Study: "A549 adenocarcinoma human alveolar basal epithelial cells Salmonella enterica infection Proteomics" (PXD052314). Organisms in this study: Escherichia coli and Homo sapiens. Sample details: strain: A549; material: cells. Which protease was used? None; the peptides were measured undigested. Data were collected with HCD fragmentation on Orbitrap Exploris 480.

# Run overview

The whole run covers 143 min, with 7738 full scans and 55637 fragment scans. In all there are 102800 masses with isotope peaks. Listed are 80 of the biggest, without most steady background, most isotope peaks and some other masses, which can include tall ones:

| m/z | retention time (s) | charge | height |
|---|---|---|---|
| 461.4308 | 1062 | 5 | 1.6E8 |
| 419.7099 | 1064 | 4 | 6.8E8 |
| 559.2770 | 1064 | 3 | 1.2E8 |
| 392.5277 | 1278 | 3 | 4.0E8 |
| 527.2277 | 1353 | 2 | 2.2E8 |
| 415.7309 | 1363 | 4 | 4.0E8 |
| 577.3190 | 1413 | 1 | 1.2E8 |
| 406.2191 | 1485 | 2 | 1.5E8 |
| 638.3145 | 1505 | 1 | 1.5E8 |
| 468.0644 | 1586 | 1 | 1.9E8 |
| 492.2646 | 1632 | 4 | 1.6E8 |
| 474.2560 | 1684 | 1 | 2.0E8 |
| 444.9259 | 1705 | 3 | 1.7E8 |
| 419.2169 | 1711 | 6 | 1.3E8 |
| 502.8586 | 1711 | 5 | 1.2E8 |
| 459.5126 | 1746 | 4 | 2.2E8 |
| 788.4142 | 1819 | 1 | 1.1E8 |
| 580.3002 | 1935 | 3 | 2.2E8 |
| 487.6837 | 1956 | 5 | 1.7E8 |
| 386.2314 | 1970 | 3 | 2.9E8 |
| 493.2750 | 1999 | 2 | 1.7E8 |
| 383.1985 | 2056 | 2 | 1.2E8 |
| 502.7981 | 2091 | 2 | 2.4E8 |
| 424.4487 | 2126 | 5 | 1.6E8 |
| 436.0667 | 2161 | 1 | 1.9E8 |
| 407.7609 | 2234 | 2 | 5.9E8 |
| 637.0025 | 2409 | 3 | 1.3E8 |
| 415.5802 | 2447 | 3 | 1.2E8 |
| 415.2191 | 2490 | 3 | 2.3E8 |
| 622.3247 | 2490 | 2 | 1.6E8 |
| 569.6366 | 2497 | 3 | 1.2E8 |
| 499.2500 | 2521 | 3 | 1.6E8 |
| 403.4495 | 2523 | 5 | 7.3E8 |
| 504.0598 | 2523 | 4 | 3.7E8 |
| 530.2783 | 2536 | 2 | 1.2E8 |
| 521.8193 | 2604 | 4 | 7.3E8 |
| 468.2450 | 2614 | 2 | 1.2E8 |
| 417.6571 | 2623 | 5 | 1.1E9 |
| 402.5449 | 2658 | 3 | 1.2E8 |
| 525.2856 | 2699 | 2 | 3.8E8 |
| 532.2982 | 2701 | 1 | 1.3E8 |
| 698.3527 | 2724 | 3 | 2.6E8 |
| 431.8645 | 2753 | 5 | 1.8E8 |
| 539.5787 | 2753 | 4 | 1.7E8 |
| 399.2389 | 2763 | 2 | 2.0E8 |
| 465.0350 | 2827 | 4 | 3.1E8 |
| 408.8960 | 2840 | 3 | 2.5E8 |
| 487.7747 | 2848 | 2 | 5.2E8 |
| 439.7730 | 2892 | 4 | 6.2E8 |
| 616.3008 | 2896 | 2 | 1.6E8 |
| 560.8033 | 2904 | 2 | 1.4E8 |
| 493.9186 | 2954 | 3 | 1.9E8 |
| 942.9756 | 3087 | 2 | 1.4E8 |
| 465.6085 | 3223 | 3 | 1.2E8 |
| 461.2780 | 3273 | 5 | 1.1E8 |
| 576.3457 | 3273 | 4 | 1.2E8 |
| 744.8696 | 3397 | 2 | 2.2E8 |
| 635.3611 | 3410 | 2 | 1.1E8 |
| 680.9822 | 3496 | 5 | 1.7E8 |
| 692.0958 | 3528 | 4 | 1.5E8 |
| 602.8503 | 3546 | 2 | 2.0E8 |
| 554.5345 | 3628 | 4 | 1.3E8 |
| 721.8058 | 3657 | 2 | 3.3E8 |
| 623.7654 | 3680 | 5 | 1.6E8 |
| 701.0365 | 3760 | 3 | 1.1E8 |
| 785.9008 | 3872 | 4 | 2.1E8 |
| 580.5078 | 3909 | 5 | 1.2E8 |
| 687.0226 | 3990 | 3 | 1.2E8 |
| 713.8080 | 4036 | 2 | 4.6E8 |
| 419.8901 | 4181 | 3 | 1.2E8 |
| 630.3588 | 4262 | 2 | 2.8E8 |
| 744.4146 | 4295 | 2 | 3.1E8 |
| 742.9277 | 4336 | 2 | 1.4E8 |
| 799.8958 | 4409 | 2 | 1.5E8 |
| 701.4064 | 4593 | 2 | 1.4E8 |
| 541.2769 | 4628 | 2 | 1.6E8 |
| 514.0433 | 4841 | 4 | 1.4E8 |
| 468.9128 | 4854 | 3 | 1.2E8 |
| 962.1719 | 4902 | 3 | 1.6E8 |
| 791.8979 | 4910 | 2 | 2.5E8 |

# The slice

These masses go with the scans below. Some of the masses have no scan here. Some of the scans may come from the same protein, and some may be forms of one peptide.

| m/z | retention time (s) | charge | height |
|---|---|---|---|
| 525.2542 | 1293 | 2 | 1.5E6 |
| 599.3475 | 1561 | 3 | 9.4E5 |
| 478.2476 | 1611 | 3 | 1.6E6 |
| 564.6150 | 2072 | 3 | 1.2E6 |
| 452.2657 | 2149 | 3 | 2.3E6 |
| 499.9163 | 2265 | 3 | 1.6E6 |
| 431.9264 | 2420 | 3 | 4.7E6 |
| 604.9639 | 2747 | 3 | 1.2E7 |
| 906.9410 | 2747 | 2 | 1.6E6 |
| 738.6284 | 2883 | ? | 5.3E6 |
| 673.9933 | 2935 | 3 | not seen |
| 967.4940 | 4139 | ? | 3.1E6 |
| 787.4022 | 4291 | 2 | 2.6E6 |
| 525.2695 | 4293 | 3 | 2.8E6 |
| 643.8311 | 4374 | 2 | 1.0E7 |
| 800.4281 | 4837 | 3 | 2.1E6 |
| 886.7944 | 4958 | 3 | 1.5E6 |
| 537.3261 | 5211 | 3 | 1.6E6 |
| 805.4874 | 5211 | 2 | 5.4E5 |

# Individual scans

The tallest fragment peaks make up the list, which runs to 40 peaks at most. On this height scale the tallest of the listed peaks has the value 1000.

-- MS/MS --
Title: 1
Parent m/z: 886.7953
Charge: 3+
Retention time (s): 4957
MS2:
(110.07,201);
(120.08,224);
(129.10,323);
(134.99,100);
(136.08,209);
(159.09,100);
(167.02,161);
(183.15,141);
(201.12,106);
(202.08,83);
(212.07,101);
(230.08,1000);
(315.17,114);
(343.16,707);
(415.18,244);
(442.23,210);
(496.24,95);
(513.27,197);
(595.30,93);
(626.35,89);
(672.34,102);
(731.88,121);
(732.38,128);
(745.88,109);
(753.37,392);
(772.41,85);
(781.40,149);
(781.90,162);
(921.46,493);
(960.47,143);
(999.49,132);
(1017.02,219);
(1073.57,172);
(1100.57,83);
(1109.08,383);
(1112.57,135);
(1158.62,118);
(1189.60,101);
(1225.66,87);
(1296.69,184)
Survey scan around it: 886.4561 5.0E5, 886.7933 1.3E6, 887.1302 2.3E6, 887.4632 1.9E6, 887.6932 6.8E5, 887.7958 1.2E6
Top candidate: DNLVAILDINRLGQSDPAPLQHQM
Assignment confidence: very likely
Next best: nothing close
Assigned peaks: immonium H at 110.07 | a2 at 202.08 | b2-H2O at 212.07 | b2 at 230.08 | a3 at 315.17 | b3 at 343.16 | y3 at 415.18 | b4 at 442.23 | b5-NH3 at 496.24 | b5 at 513.27 | b6 at 626.35 | y6 at 753.37 | y8 at 921.46 | y17 2+ at 960.47 | y18 2+ at 1017.02 | y19 2+ at 1073.57 | y20-NH3 2+ at 1100.57 | y20 2+ at 1109.08 | y21 2+ at 1158.62

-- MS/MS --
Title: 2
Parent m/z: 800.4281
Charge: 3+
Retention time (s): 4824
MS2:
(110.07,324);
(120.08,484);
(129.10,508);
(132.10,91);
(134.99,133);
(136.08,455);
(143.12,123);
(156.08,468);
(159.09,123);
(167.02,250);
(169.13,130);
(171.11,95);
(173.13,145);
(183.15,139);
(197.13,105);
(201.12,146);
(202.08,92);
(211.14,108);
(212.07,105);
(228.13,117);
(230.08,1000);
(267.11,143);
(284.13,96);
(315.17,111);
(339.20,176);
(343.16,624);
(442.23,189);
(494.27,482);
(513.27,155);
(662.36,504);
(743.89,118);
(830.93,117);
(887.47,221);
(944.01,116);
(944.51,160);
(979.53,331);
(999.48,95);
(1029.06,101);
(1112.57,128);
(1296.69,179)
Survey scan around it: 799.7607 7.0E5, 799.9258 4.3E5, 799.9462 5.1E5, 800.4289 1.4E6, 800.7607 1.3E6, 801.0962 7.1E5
Against scan 1, the neutral mass is about 259.10 Da lighter. Recurring here: that scan's b2, b3, b4 and b5. Moved by the same mass, divided by the ion's charge: that scan's y3 to 156.08 (y1 here), y6 to 494.27 (y4 here), y8 to 662.36 (y6 here), y17 2+ to 830.93 (y15 2+ here), y18 2+ to 887.47 (y16 2+ here).
Top candidate: DNLVAILDINRLGQSDPAPLQH
Assignment confidence: very likely
Next best: nothing close
Assigned peaks: immonium H at 110.07 | int VA-CO at 143.12 | y1 at 156.08 | int VA at 171.11 | int PL-CO at 183.15 | a2 at 202.08 | int PL at 211.14 | b2-H2O at 212.07 | int NL at 228.13 | b2 at 230.08 | y2-NH3 at 267.11 | y2 at 284.13 | a3 at 315.17 | int PLQ at 339.20 | b3 at 343.16 | b4 at 442.23 | y4 at 494.27 | b5 at 513.27 | y6 at 662.36 | y15 2+ at 830.93 | y16 2+ at 887.47 | y17 2+ at 944.01 | y17 2+ M+1 at 944.51 | y18 2+ at 979.53 | y19 2+ at 1029.06

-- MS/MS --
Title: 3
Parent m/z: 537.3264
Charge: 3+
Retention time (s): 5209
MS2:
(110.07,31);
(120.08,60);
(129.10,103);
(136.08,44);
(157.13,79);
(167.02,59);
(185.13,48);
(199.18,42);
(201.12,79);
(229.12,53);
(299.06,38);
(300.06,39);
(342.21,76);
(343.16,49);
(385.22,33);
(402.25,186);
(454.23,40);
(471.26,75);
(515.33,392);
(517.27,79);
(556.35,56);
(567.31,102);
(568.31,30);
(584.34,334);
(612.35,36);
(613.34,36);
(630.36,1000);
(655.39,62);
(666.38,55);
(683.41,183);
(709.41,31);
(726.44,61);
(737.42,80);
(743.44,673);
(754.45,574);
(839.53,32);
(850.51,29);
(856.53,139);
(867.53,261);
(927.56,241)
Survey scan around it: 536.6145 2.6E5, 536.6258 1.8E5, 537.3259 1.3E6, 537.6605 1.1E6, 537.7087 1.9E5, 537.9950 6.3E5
Top candidate: KLDNLVAILDINRL
Assignment confidence: near certain
Next best: nothing close
Assigned peaks: int AI-CO at 157.13 | int AI at 185.13 | int LD-CO at 201.12 | int LD at 229.12 | b6 2+ at 342.21 | int LDN at 343.16 | y3-NH3 at 385.22 | y3 at 402.25 | b4-NH3 at 454.23 | b4 at 471.26 | y4 at 515.33 | a5 at 556.35 | b5-NH3 at 567.31 | b5 at 584.34 | y5-H2O at 612.35 | y5-NH3 at 613.34 | y5 at 630.36 | b6-NH3 at 666.38 | b6 at 683.41 | b7-NH3 at 737.42 | y6 at 743.44 | b7 at 754.45 | a8 at 839.53 | b8-NH3 at 850.51 | y7 at 856.53 | b8 at 867.53 | y8 at 927.56

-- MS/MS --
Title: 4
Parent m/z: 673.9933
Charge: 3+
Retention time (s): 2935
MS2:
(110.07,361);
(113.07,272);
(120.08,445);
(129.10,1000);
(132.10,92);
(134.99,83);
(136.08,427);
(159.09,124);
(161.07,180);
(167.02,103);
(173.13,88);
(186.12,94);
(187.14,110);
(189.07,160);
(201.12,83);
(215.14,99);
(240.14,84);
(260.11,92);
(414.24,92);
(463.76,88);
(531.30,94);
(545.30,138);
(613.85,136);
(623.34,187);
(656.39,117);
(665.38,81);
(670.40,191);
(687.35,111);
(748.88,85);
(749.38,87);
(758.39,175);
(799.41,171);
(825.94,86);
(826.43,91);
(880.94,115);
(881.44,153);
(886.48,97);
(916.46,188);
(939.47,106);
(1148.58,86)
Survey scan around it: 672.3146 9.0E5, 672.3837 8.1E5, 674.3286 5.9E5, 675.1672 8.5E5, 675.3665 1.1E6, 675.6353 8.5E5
Top candidate: GMAYTGKYFDKASYRVY
Assignment confidence: near certain
Next best: nothing close
Assigned peaks: immonium F at 120.08 | immonium Y at 136.08 | a2 at 161.07 | b2 at 189.07 | b3 at 260.11 | y5 at 687.35 | y12 2+ at 748.88 | y12 2+ M+1 at 749.38 | y6 at 758.39 | y13 2+ at 799.41 | y14 2+ at 880.94 | y14 2+ M+1 at 881.44 | y7 at 886.48 | y15 2+ at 916.46 | y9 at 1148.58

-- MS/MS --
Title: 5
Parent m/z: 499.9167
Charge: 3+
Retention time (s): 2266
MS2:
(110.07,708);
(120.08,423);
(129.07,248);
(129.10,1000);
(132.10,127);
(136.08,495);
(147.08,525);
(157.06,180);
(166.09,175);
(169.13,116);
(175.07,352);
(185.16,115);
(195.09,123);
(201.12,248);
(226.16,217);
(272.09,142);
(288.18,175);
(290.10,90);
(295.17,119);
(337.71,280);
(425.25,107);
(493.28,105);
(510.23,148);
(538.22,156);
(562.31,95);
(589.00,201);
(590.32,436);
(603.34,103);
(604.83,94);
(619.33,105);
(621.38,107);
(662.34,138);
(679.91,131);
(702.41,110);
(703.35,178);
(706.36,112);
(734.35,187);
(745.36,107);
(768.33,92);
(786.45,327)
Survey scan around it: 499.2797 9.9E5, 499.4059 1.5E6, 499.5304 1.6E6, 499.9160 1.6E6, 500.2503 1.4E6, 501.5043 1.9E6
Top candidate: SSDLDGHPVPKQAF
Assignment confidence: very likely
Next best: nothing close
Assigned peaks: immonium H at 110.07 | immonium F at 120.08 | a2 at 147.08 | b2-H2O at 157.06 | y1 at 166.09 | b2 at 175.07 | int GH at 195.09 | int PK at 226.16 | b3-H2O at 272.09 | b3 at 290.10 | int PKQA at 425.25 | y11 2+ at 604.83 | int PVPKQA at 621.38 | y12 2+ at 662.34 | y7 at 786.45

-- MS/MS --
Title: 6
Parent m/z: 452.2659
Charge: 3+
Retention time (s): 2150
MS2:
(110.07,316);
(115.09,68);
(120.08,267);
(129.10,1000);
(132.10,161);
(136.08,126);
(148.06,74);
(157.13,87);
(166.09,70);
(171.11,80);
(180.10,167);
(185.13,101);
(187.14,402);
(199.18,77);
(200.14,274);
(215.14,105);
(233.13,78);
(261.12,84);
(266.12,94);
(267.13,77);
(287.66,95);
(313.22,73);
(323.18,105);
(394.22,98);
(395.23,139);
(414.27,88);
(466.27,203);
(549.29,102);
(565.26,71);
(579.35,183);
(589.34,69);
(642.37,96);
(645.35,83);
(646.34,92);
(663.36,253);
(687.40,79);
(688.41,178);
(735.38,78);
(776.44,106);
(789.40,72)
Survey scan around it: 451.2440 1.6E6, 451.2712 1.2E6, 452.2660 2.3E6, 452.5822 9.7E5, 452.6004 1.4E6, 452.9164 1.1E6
Top candidate: KHQPTAIIAKTF
Assignment confidence: near certain
Next best: nothing close
Assigned peaks: immonium H at 110.07 | immonium F at 120.08 | y1 at 166.09 | y2 at 267.13 | b5-H2O 2+ at 287.66 | int IAK at 313.22 | b6-H2O 2+ at 323.18 | b3 at 394.22 | y3 at 395.23 | int IAKT at 414.27 | y4 at 466.27 | y5 at 579.35 | b6-H2O at 645.35 | b6-NH3 at 646.34 | b6 at 663.36 | b7 at 776.44

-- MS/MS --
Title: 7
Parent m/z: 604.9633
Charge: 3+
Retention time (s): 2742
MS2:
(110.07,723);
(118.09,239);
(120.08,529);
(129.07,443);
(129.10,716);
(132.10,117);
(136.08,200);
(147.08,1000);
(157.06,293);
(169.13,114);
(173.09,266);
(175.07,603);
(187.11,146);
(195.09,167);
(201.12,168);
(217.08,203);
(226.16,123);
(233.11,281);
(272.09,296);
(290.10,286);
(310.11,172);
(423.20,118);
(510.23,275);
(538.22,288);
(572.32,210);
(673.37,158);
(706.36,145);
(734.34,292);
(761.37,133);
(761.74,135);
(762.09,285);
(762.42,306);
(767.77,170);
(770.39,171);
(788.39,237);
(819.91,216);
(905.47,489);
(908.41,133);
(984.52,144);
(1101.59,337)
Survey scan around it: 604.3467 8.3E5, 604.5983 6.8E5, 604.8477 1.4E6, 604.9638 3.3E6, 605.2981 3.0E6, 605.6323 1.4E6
Against scan 5, this peptide measures about 315.14 Da heavier. The peaks in common include that scan's b2 and b3. Moved by the same mass, divided by the ion's charge: scan 5's y7 to 1101.59 (y10 here), y12 2+ to 819.91 (y15 2+ here).
Top candidate: SSDLDGHPVPKQAFTDV
Assignment confidence: very likely
Next best: nothing close
Assigned peaks: immonium H at 110.07 | y1 at 118.09 | immonium F at 120.08 | a2 at 147.08 | b2-H2O at 157.06 | b2 at 175.07 | int GH at 195.09 | int TD at 217.08 | int PK at 226.16 | y2 at 233.11 | b3-H2O at 272.09 | b3 at 290.10 | int DGH at 310.11 | int LDGH at 423.20 | int PKQAF at 572.32 | int PKQAFT at 673.37 | y15 2+ at 819.91 | y8 at 905.47 | b9 at 908.41 | y10 at 1101.59

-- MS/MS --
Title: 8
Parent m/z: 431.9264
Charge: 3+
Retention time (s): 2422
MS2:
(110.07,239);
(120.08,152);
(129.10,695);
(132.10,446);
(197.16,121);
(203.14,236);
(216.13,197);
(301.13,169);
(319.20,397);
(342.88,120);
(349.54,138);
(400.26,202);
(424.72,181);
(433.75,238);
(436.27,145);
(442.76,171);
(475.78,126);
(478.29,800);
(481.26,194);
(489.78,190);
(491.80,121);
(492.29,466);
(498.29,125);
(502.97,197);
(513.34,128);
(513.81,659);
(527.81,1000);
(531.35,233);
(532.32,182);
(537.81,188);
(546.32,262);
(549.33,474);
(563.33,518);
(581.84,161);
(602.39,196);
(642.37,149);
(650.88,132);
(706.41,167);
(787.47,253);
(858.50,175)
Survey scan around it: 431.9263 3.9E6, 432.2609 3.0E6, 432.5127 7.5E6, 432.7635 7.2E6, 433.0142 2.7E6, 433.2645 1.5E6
Top candidate: KLGHASDRIIAL
Assignment confidence: near certain
Next best: nothing close
Assigned peaks: immonium H at 110.07 | y1 at 132.10 | y2 at 203.14 | b8-NH3 2+ at 424.72 | b4 at 436.27 | b9-NH3 2+ at 481.26 | b9 2+ at 489.78 | y9 2+ at 498.29 | b10-NH3 2+ at 537.81 | b10 2+ at 546.32 | b11 2+ at 581.84 | y7 at 787.47 | y8 at 858.50

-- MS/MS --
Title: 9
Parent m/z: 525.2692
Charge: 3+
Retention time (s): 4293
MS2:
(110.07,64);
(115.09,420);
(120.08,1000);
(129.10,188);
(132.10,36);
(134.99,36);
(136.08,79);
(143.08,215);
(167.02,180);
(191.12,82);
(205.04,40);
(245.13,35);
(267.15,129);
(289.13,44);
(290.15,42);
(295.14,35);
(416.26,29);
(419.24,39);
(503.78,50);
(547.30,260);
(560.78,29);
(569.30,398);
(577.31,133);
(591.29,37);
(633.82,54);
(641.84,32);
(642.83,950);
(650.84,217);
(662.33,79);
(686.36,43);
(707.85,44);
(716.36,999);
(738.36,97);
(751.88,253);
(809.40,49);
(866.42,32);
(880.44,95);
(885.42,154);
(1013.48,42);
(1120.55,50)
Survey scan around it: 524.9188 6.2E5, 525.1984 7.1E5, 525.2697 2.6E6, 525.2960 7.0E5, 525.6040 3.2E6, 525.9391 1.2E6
Top candidate: AAFFTRAFDQIRM
Assignment confidence: very likely
Next best: AAFFTRAFDQLRM (long shot)
These differ only by I and L, which have the same mass.
Assigned peaks for the first candidate: a2 at 115.09 | immonium F at 120.08 | b2 at 143.08 | int FF-CO at 267.15 | y2-NH3 at 289.13 | b3 at 290.15 | int FF at 295.14 | y3 at 419.24 | y4 at 547.30 | y9-NH3 2+ at 560.78 | y9 2+ at 569.30 | y10-H2O 2+ at 633.82 | y10 2+ at 642.83 | y5 at 662.33 | y11-NH3 2+ at 707.85 | y11 2+ at 716.36 | y12 2+ at 751.88 | y6 at 809.40 | y7 at 880.44 | y9-NH3 at 1120.55

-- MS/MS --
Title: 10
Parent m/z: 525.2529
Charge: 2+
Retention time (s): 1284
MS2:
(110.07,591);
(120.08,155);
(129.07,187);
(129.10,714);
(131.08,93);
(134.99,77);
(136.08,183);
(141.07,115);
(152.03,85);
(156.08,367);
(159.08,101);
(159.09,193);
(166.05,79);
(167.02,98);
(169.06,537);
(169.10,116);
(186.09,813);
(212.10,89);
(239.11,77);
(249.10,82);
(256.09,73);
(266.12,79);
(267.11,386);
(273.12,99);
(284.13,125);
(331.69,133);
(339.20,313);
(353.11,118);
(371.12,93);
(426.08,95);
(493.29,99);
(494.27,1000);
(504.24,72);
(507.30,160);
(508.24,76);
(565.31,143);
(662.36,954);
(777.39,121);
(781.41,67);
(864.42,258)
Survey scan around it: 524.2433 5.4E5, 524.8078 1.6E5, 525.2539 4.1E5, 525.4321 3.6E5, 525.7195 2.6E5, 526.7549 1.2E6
Relative to scan 2, the neutral mass is about 1349.77 Da lighter. Recurring here: scan 2's y1, y2, y4 and y6.
Top candidate: GQSDPAPLQH
Assignment confidence: near certain
Next best: nothing close
Assigned peaks: immonium H at 110.07 | y1 at 156.08 | b2-NH3 at 169.06 | int PA at 169.10 | b2 at 186.09 | b3-NH3 at 256.09 | y2-H2O at 266.12 | y2-NH3 at 267.11 | b3 at 273.12 | y2 at 284.13 | y6 2+ at 331.69 | int PLQ at 339.20 | b4-NH3 at 371.12 | y4 at 494.27 | int PAPLQ at 507.30 | y5 at 565.31 | y6 at 662.36 | y7 at 777.39 | y8 at 864.42

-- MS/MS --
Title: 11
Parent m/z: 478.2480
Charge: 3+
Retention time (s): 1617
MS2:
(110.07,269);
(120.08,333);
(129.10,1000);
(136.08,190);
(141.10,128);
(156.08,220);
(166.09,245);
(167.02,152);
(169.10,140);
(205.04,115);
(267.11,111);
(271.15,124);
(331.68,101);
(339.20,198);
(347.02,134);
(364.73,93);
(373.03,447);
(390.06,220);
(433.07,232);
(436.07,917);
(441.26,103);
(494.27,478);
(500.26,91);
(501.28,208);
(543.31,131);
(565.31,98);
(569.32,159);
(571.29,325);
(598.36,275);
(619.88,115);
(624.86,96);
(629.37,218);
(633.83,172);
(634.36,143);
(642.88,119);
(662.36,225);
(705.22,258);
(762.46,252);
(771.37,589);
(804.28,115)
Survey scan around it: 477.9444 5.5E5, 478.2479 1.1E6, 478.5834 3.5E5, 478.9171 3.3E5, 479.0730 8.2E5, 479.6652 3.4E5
Relative to scan 10, the neutral mass is about 383.23 Da heavier. The peaks in common include scan 10's y1, y4, y5, y6 and y6 2+. Shifted by that mass: that scan's b2 to 569.32 (b5 here).
Top candidate: NRLGQSDPAPLQH
Assignment confidence: near certain
Next best: nothing close
Assigned peaks: immonium H at 110.07 | y1 at 156.08 | y2-NH3 at 267.11 | b2 at 271.15 | y6 2+ at 331.68 | int PLQ at 339.20 | b4 at 441.26 | y4 at 494.27 | y5 at 565.31 | b5 at 569.32 | y6 at 662.36 | b7 at 771.37

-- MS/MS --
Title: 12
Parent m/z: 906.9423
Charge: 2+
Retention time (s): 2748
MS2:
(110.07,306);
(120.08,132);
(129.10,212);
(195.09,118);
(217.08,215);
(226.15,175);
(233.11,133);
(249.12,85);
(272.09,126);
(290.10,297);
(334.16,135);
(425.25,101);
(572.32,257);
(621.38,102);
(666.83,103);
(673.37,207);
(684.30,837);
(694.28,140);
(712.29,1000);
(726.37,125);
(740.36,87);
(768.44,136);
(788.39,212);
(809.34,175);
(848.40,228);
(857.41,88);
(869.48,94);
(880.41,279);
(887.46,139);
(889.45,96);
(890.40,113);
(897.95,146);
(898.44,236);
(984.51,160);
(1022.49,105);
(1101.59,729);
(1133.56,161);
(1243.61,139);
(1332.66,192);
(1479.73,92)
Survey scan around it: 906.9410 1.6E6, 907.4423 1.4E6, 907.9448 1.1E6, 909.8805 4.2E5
The same neutral mass as scan 7, in a different charge state and at about the same time. Shared peaks include scan 7's b3, y2 and y10.
Top candidate: SSDLDGHPVPKQAFTDV
Assignment confidence: near certain
Next best: nothing close
Assigned peaks: immonium H at 110.07 | immonium F at 120.08 | int GH at 195.09 | int TD at 217.08 | int PK at 226.15 | y2 at 233.11 | int FT at 249.12 | b3-H2O at 272.09 | b3 at 290.10 | y3 at 334.16 | int PKQA at 425.25 | int PKQAF at 572.32 | int PVPKQA at 621.38 | b13 2+ at 666.83 | int PKQAFT at 673.37 | a7 at 684.30 | b7-H2O at 694.28 | b7 at 712.29 | b14 2+ at 740.36 | b8 at 809.34 | b16 2+ at 848.40 | y8-H2O at 887.46 | b9-H2O at 890.40 | precursor-H2O 2+ at 897.95 | precursor-H2O 2+ M+1 at 898.44 | y10 at 1101.59 | b11 at 1133.56 | b12-H2O at 1243.61 | b13 at 1332.66 | b14 at 1479.73

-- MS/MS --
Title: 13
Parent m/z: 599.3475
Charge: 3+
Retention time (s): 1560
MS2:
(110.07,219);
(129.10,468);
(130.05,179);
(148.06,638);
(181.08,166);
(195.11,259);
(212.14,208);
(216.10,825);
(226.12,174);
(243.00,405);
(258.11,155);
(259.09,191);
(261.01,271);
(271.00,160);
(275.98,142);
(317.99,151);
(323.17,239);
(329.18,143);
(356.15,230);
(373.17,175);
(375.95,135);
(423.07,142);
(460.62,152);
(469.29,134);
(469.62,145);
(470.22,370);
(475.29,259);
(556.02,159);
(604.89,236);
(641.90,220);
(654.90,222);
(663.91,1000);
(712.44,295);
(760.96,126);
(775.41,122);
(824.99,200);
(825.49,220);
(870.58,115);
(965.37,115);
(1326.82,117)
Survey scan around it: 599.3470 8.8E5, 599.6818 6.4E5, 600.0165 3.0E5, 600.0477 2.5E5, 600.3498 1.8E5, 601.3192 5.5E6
Top candidate: SQIQSKKKILATPPQE
Assignment confidence: very likely
Next best: nothing close
Assigned peaks: y1-H2O at 130.05 | y1 at 148.06 | int PP at 195.11 | b2 at 216.10 | int PQ at 226.12 | y2-H2O at 258.11 | y2-NH3 at 259.09 | int PPQ at 323.17 | b3 at 329.18 | y3-NH3 at 356.15 | y3 at 373.17 | y4 at 470.22 | b12-H2O 2+ at 654.90 | b12 2+ at 663.91 | b13 2+ at 712.44 | b14 2+ at 760.96 | b15 2+ at 824.99 | b15 2+ M+1 at 825.49 | b12 at 1326.82

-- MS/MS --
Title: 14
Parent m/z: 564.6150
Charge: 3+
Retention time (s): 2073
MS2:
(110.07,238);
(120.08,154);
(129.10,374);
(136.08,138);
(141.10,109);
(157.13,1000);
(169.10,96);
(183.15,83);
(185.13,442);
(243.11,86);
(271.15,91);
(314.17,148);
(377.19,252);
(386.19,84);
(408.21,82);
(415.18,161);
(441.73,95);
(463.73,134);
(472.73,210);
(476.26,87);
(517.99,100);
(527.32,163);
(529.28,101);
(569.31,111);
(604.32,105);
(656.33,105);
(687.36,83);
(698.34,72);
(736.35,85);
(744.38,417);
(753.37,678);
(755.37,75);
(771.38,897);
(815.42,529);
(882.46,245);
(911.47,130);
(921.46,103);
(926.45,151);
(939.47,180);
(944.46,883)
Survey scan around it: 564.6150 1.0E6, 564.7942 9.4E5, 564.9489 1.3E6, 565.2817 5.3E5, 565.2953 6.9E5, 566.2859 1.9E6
Compared with scan 11, this peptide measures about 259.10 Da heavier. The peaks in common include scan 11's b2, b5 and b7. Moved by the same mass: that scan's y1 to 415.18 (y3 here), y4 to 753.37 (y6 here), y6 to 921.46 (y8 here).
Top candidate: NRLGQSDPAPLQHQM
Assignment confidence: very likely
Next best: nothing close
Assigned peaks: immonium H at 110.07 | b2 at 271.15 | y6 2+ at 377.19 | b7 2+ at 386.19 | y3 at 415.18 | int PLQH at 476.26 | b5 at 569.31 | int PLQHQ at 604.32 | y6-NH3 at 736.35 | y6 at 753.37 | b7 at 771.38 | a9 at 911.47 | y8 at 921.46 | b9 at 939.47

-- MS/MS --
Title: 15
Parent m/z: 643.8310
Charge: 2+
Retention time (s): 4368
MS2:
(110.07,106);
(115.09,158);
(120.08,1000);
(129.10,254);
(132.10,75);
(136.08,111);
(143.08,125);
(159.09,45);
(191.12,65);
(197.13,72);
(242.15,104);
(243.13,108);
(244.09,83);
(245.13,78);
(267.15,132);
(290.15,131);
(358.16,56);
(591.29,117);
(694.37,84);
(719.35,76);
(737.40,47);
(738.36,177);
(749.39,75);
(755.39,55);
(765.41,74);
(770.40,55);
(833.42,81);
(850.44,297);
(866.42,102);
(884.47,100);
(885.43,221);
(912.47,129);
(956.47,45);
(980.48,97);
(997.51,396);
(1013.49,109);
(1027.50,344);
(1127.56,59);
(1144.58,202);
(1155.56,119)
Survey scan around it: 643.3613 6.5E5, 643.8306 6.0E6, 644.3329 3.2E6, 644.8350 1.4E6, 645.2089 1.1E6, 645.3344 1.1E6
Compared with scan 9, this peptide measures about 287.14 Da lighter. Recurring here: scan 9's b2 and b3. Moved by the same mass: scan 9's y3 to 132.10 (y1 here).
Top candidate: AAFFTRAFDQI
Assignment confidence: very likely
Next best: AAFFTRAFDQL (long shot)
These differ only by I and L, which have the same mass.
Assigned peaks for the first candidate: a2 at 115.09 | immonium F at 120.08 | y1 at 132.10 | b2 at 143.08 | y2-H2O at 242.15 | y2-NH3 at 243.13 | int DQ at 244.09 | b3 at 290.15 | y3-NH3 at 358.16 | b6 at 694.37 | y6 at 749.39 | b7 at 765.41 | y7-NH3 at 833.42 | y7 at 850.44 | b8 at 912.47 | y8-NH3 at 980.48 | y8 at 997.51 | b9 at 1027.50 | y9-NH3 at 1127.56 | y9 at 1144.58 | b10 at 1155.56

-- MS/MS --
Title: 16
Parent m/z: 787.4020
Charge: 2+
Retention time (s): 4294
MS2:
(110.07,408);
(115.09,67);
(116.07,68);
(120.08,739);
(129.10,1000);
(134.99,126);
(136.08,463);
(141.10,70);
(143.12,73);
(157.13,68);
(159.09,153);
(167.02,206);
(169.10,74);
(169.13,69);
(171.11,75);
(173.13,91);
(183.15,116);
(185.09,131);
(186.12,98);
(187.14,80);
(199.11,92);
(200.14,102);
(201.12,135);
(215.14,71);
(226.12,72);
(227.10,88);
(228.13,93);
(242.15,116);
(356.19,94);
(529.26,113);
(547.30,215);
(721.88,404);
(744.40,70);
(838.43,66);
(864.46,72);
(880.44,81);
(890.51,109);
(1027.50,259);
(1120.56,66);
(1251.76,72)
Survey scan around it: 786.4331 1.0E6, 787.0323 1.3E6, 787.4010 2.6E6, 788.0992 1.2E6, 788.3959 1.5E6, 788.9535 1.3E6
Top candidate: AAFFTRAFDQIRM
Assignment confidence: toss-up
Next best: nothing close
Assigned peaks: a2 at 115.09 | immonium F at 120.08 | y4 at 547.30 | y7 at 880.44 | b9 at 1027.50 | y9-NH3 at 1120.56

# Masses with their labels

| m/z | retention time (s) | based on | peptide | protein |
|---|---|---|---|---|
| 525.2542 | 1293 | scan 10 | GQSDPAPLQH | TKT |
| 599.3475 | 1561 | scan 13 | SQIQSKKKILATPPQE | TKT |
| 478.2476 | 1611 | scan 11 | NRLGQSDPAPLQH | TKT |
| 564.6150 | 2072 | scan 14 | NRLGQSDPAPLQHQM | TKT |
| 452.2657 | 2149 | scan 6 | KHQPTAIIAKTF | TKT |
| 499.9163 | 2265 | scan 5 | SSDLDGHPVPKQAF | TKT |
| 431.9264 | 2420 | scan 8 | KLGHASDRIIAL | TKT |
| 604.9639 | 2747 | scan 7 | SSDLDGHPVPKQAFTDV | TKT |
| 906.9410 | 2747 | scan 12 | SSDLDGHPVPKQAFTDV | TKT |
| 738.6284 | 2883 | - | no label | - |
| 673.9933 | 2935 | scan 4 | GMAYTGKYFDKASYRVY | TKT |
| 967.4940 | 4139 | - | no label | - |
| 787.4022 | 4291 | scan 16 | AAFFTRAFDQIRM (uncertain) | TKT (or a close relative), if the peptide is right |
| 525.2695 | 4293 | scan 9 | AAFFTRAFDQIRM | TKT (or a close relative) |
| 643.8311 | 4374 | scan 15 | AAFFTRAFDQI | TKT (or a close relative) |
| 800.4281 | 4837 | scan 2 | DNLVAILDINRLGQSDPAPLQH | TKT |
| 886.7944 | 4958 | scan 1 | DNLVAILDINRLGQSDPAPLQHQM | TKT |
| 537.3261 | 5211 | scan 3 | KLDNLVAILDINRL | TKT |
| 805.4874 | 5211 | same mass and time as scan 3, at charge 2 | KLDNLVAILDINRL | TKT |

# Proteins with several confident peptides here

- Scans 1, 2, 3, 4, 5, 6, 7, 8, 9, 10, 11, 12, 13, 14 and 15: 14 peptides of Transketolase (TKT, P29401). These scans cover residues 104-120, 134-150, 174-199, 232-243, 276-291, 327-338 and 390-402 of its 623 residues. 2 of the peptides could also come from a close relative. Scan 16 may belong here too.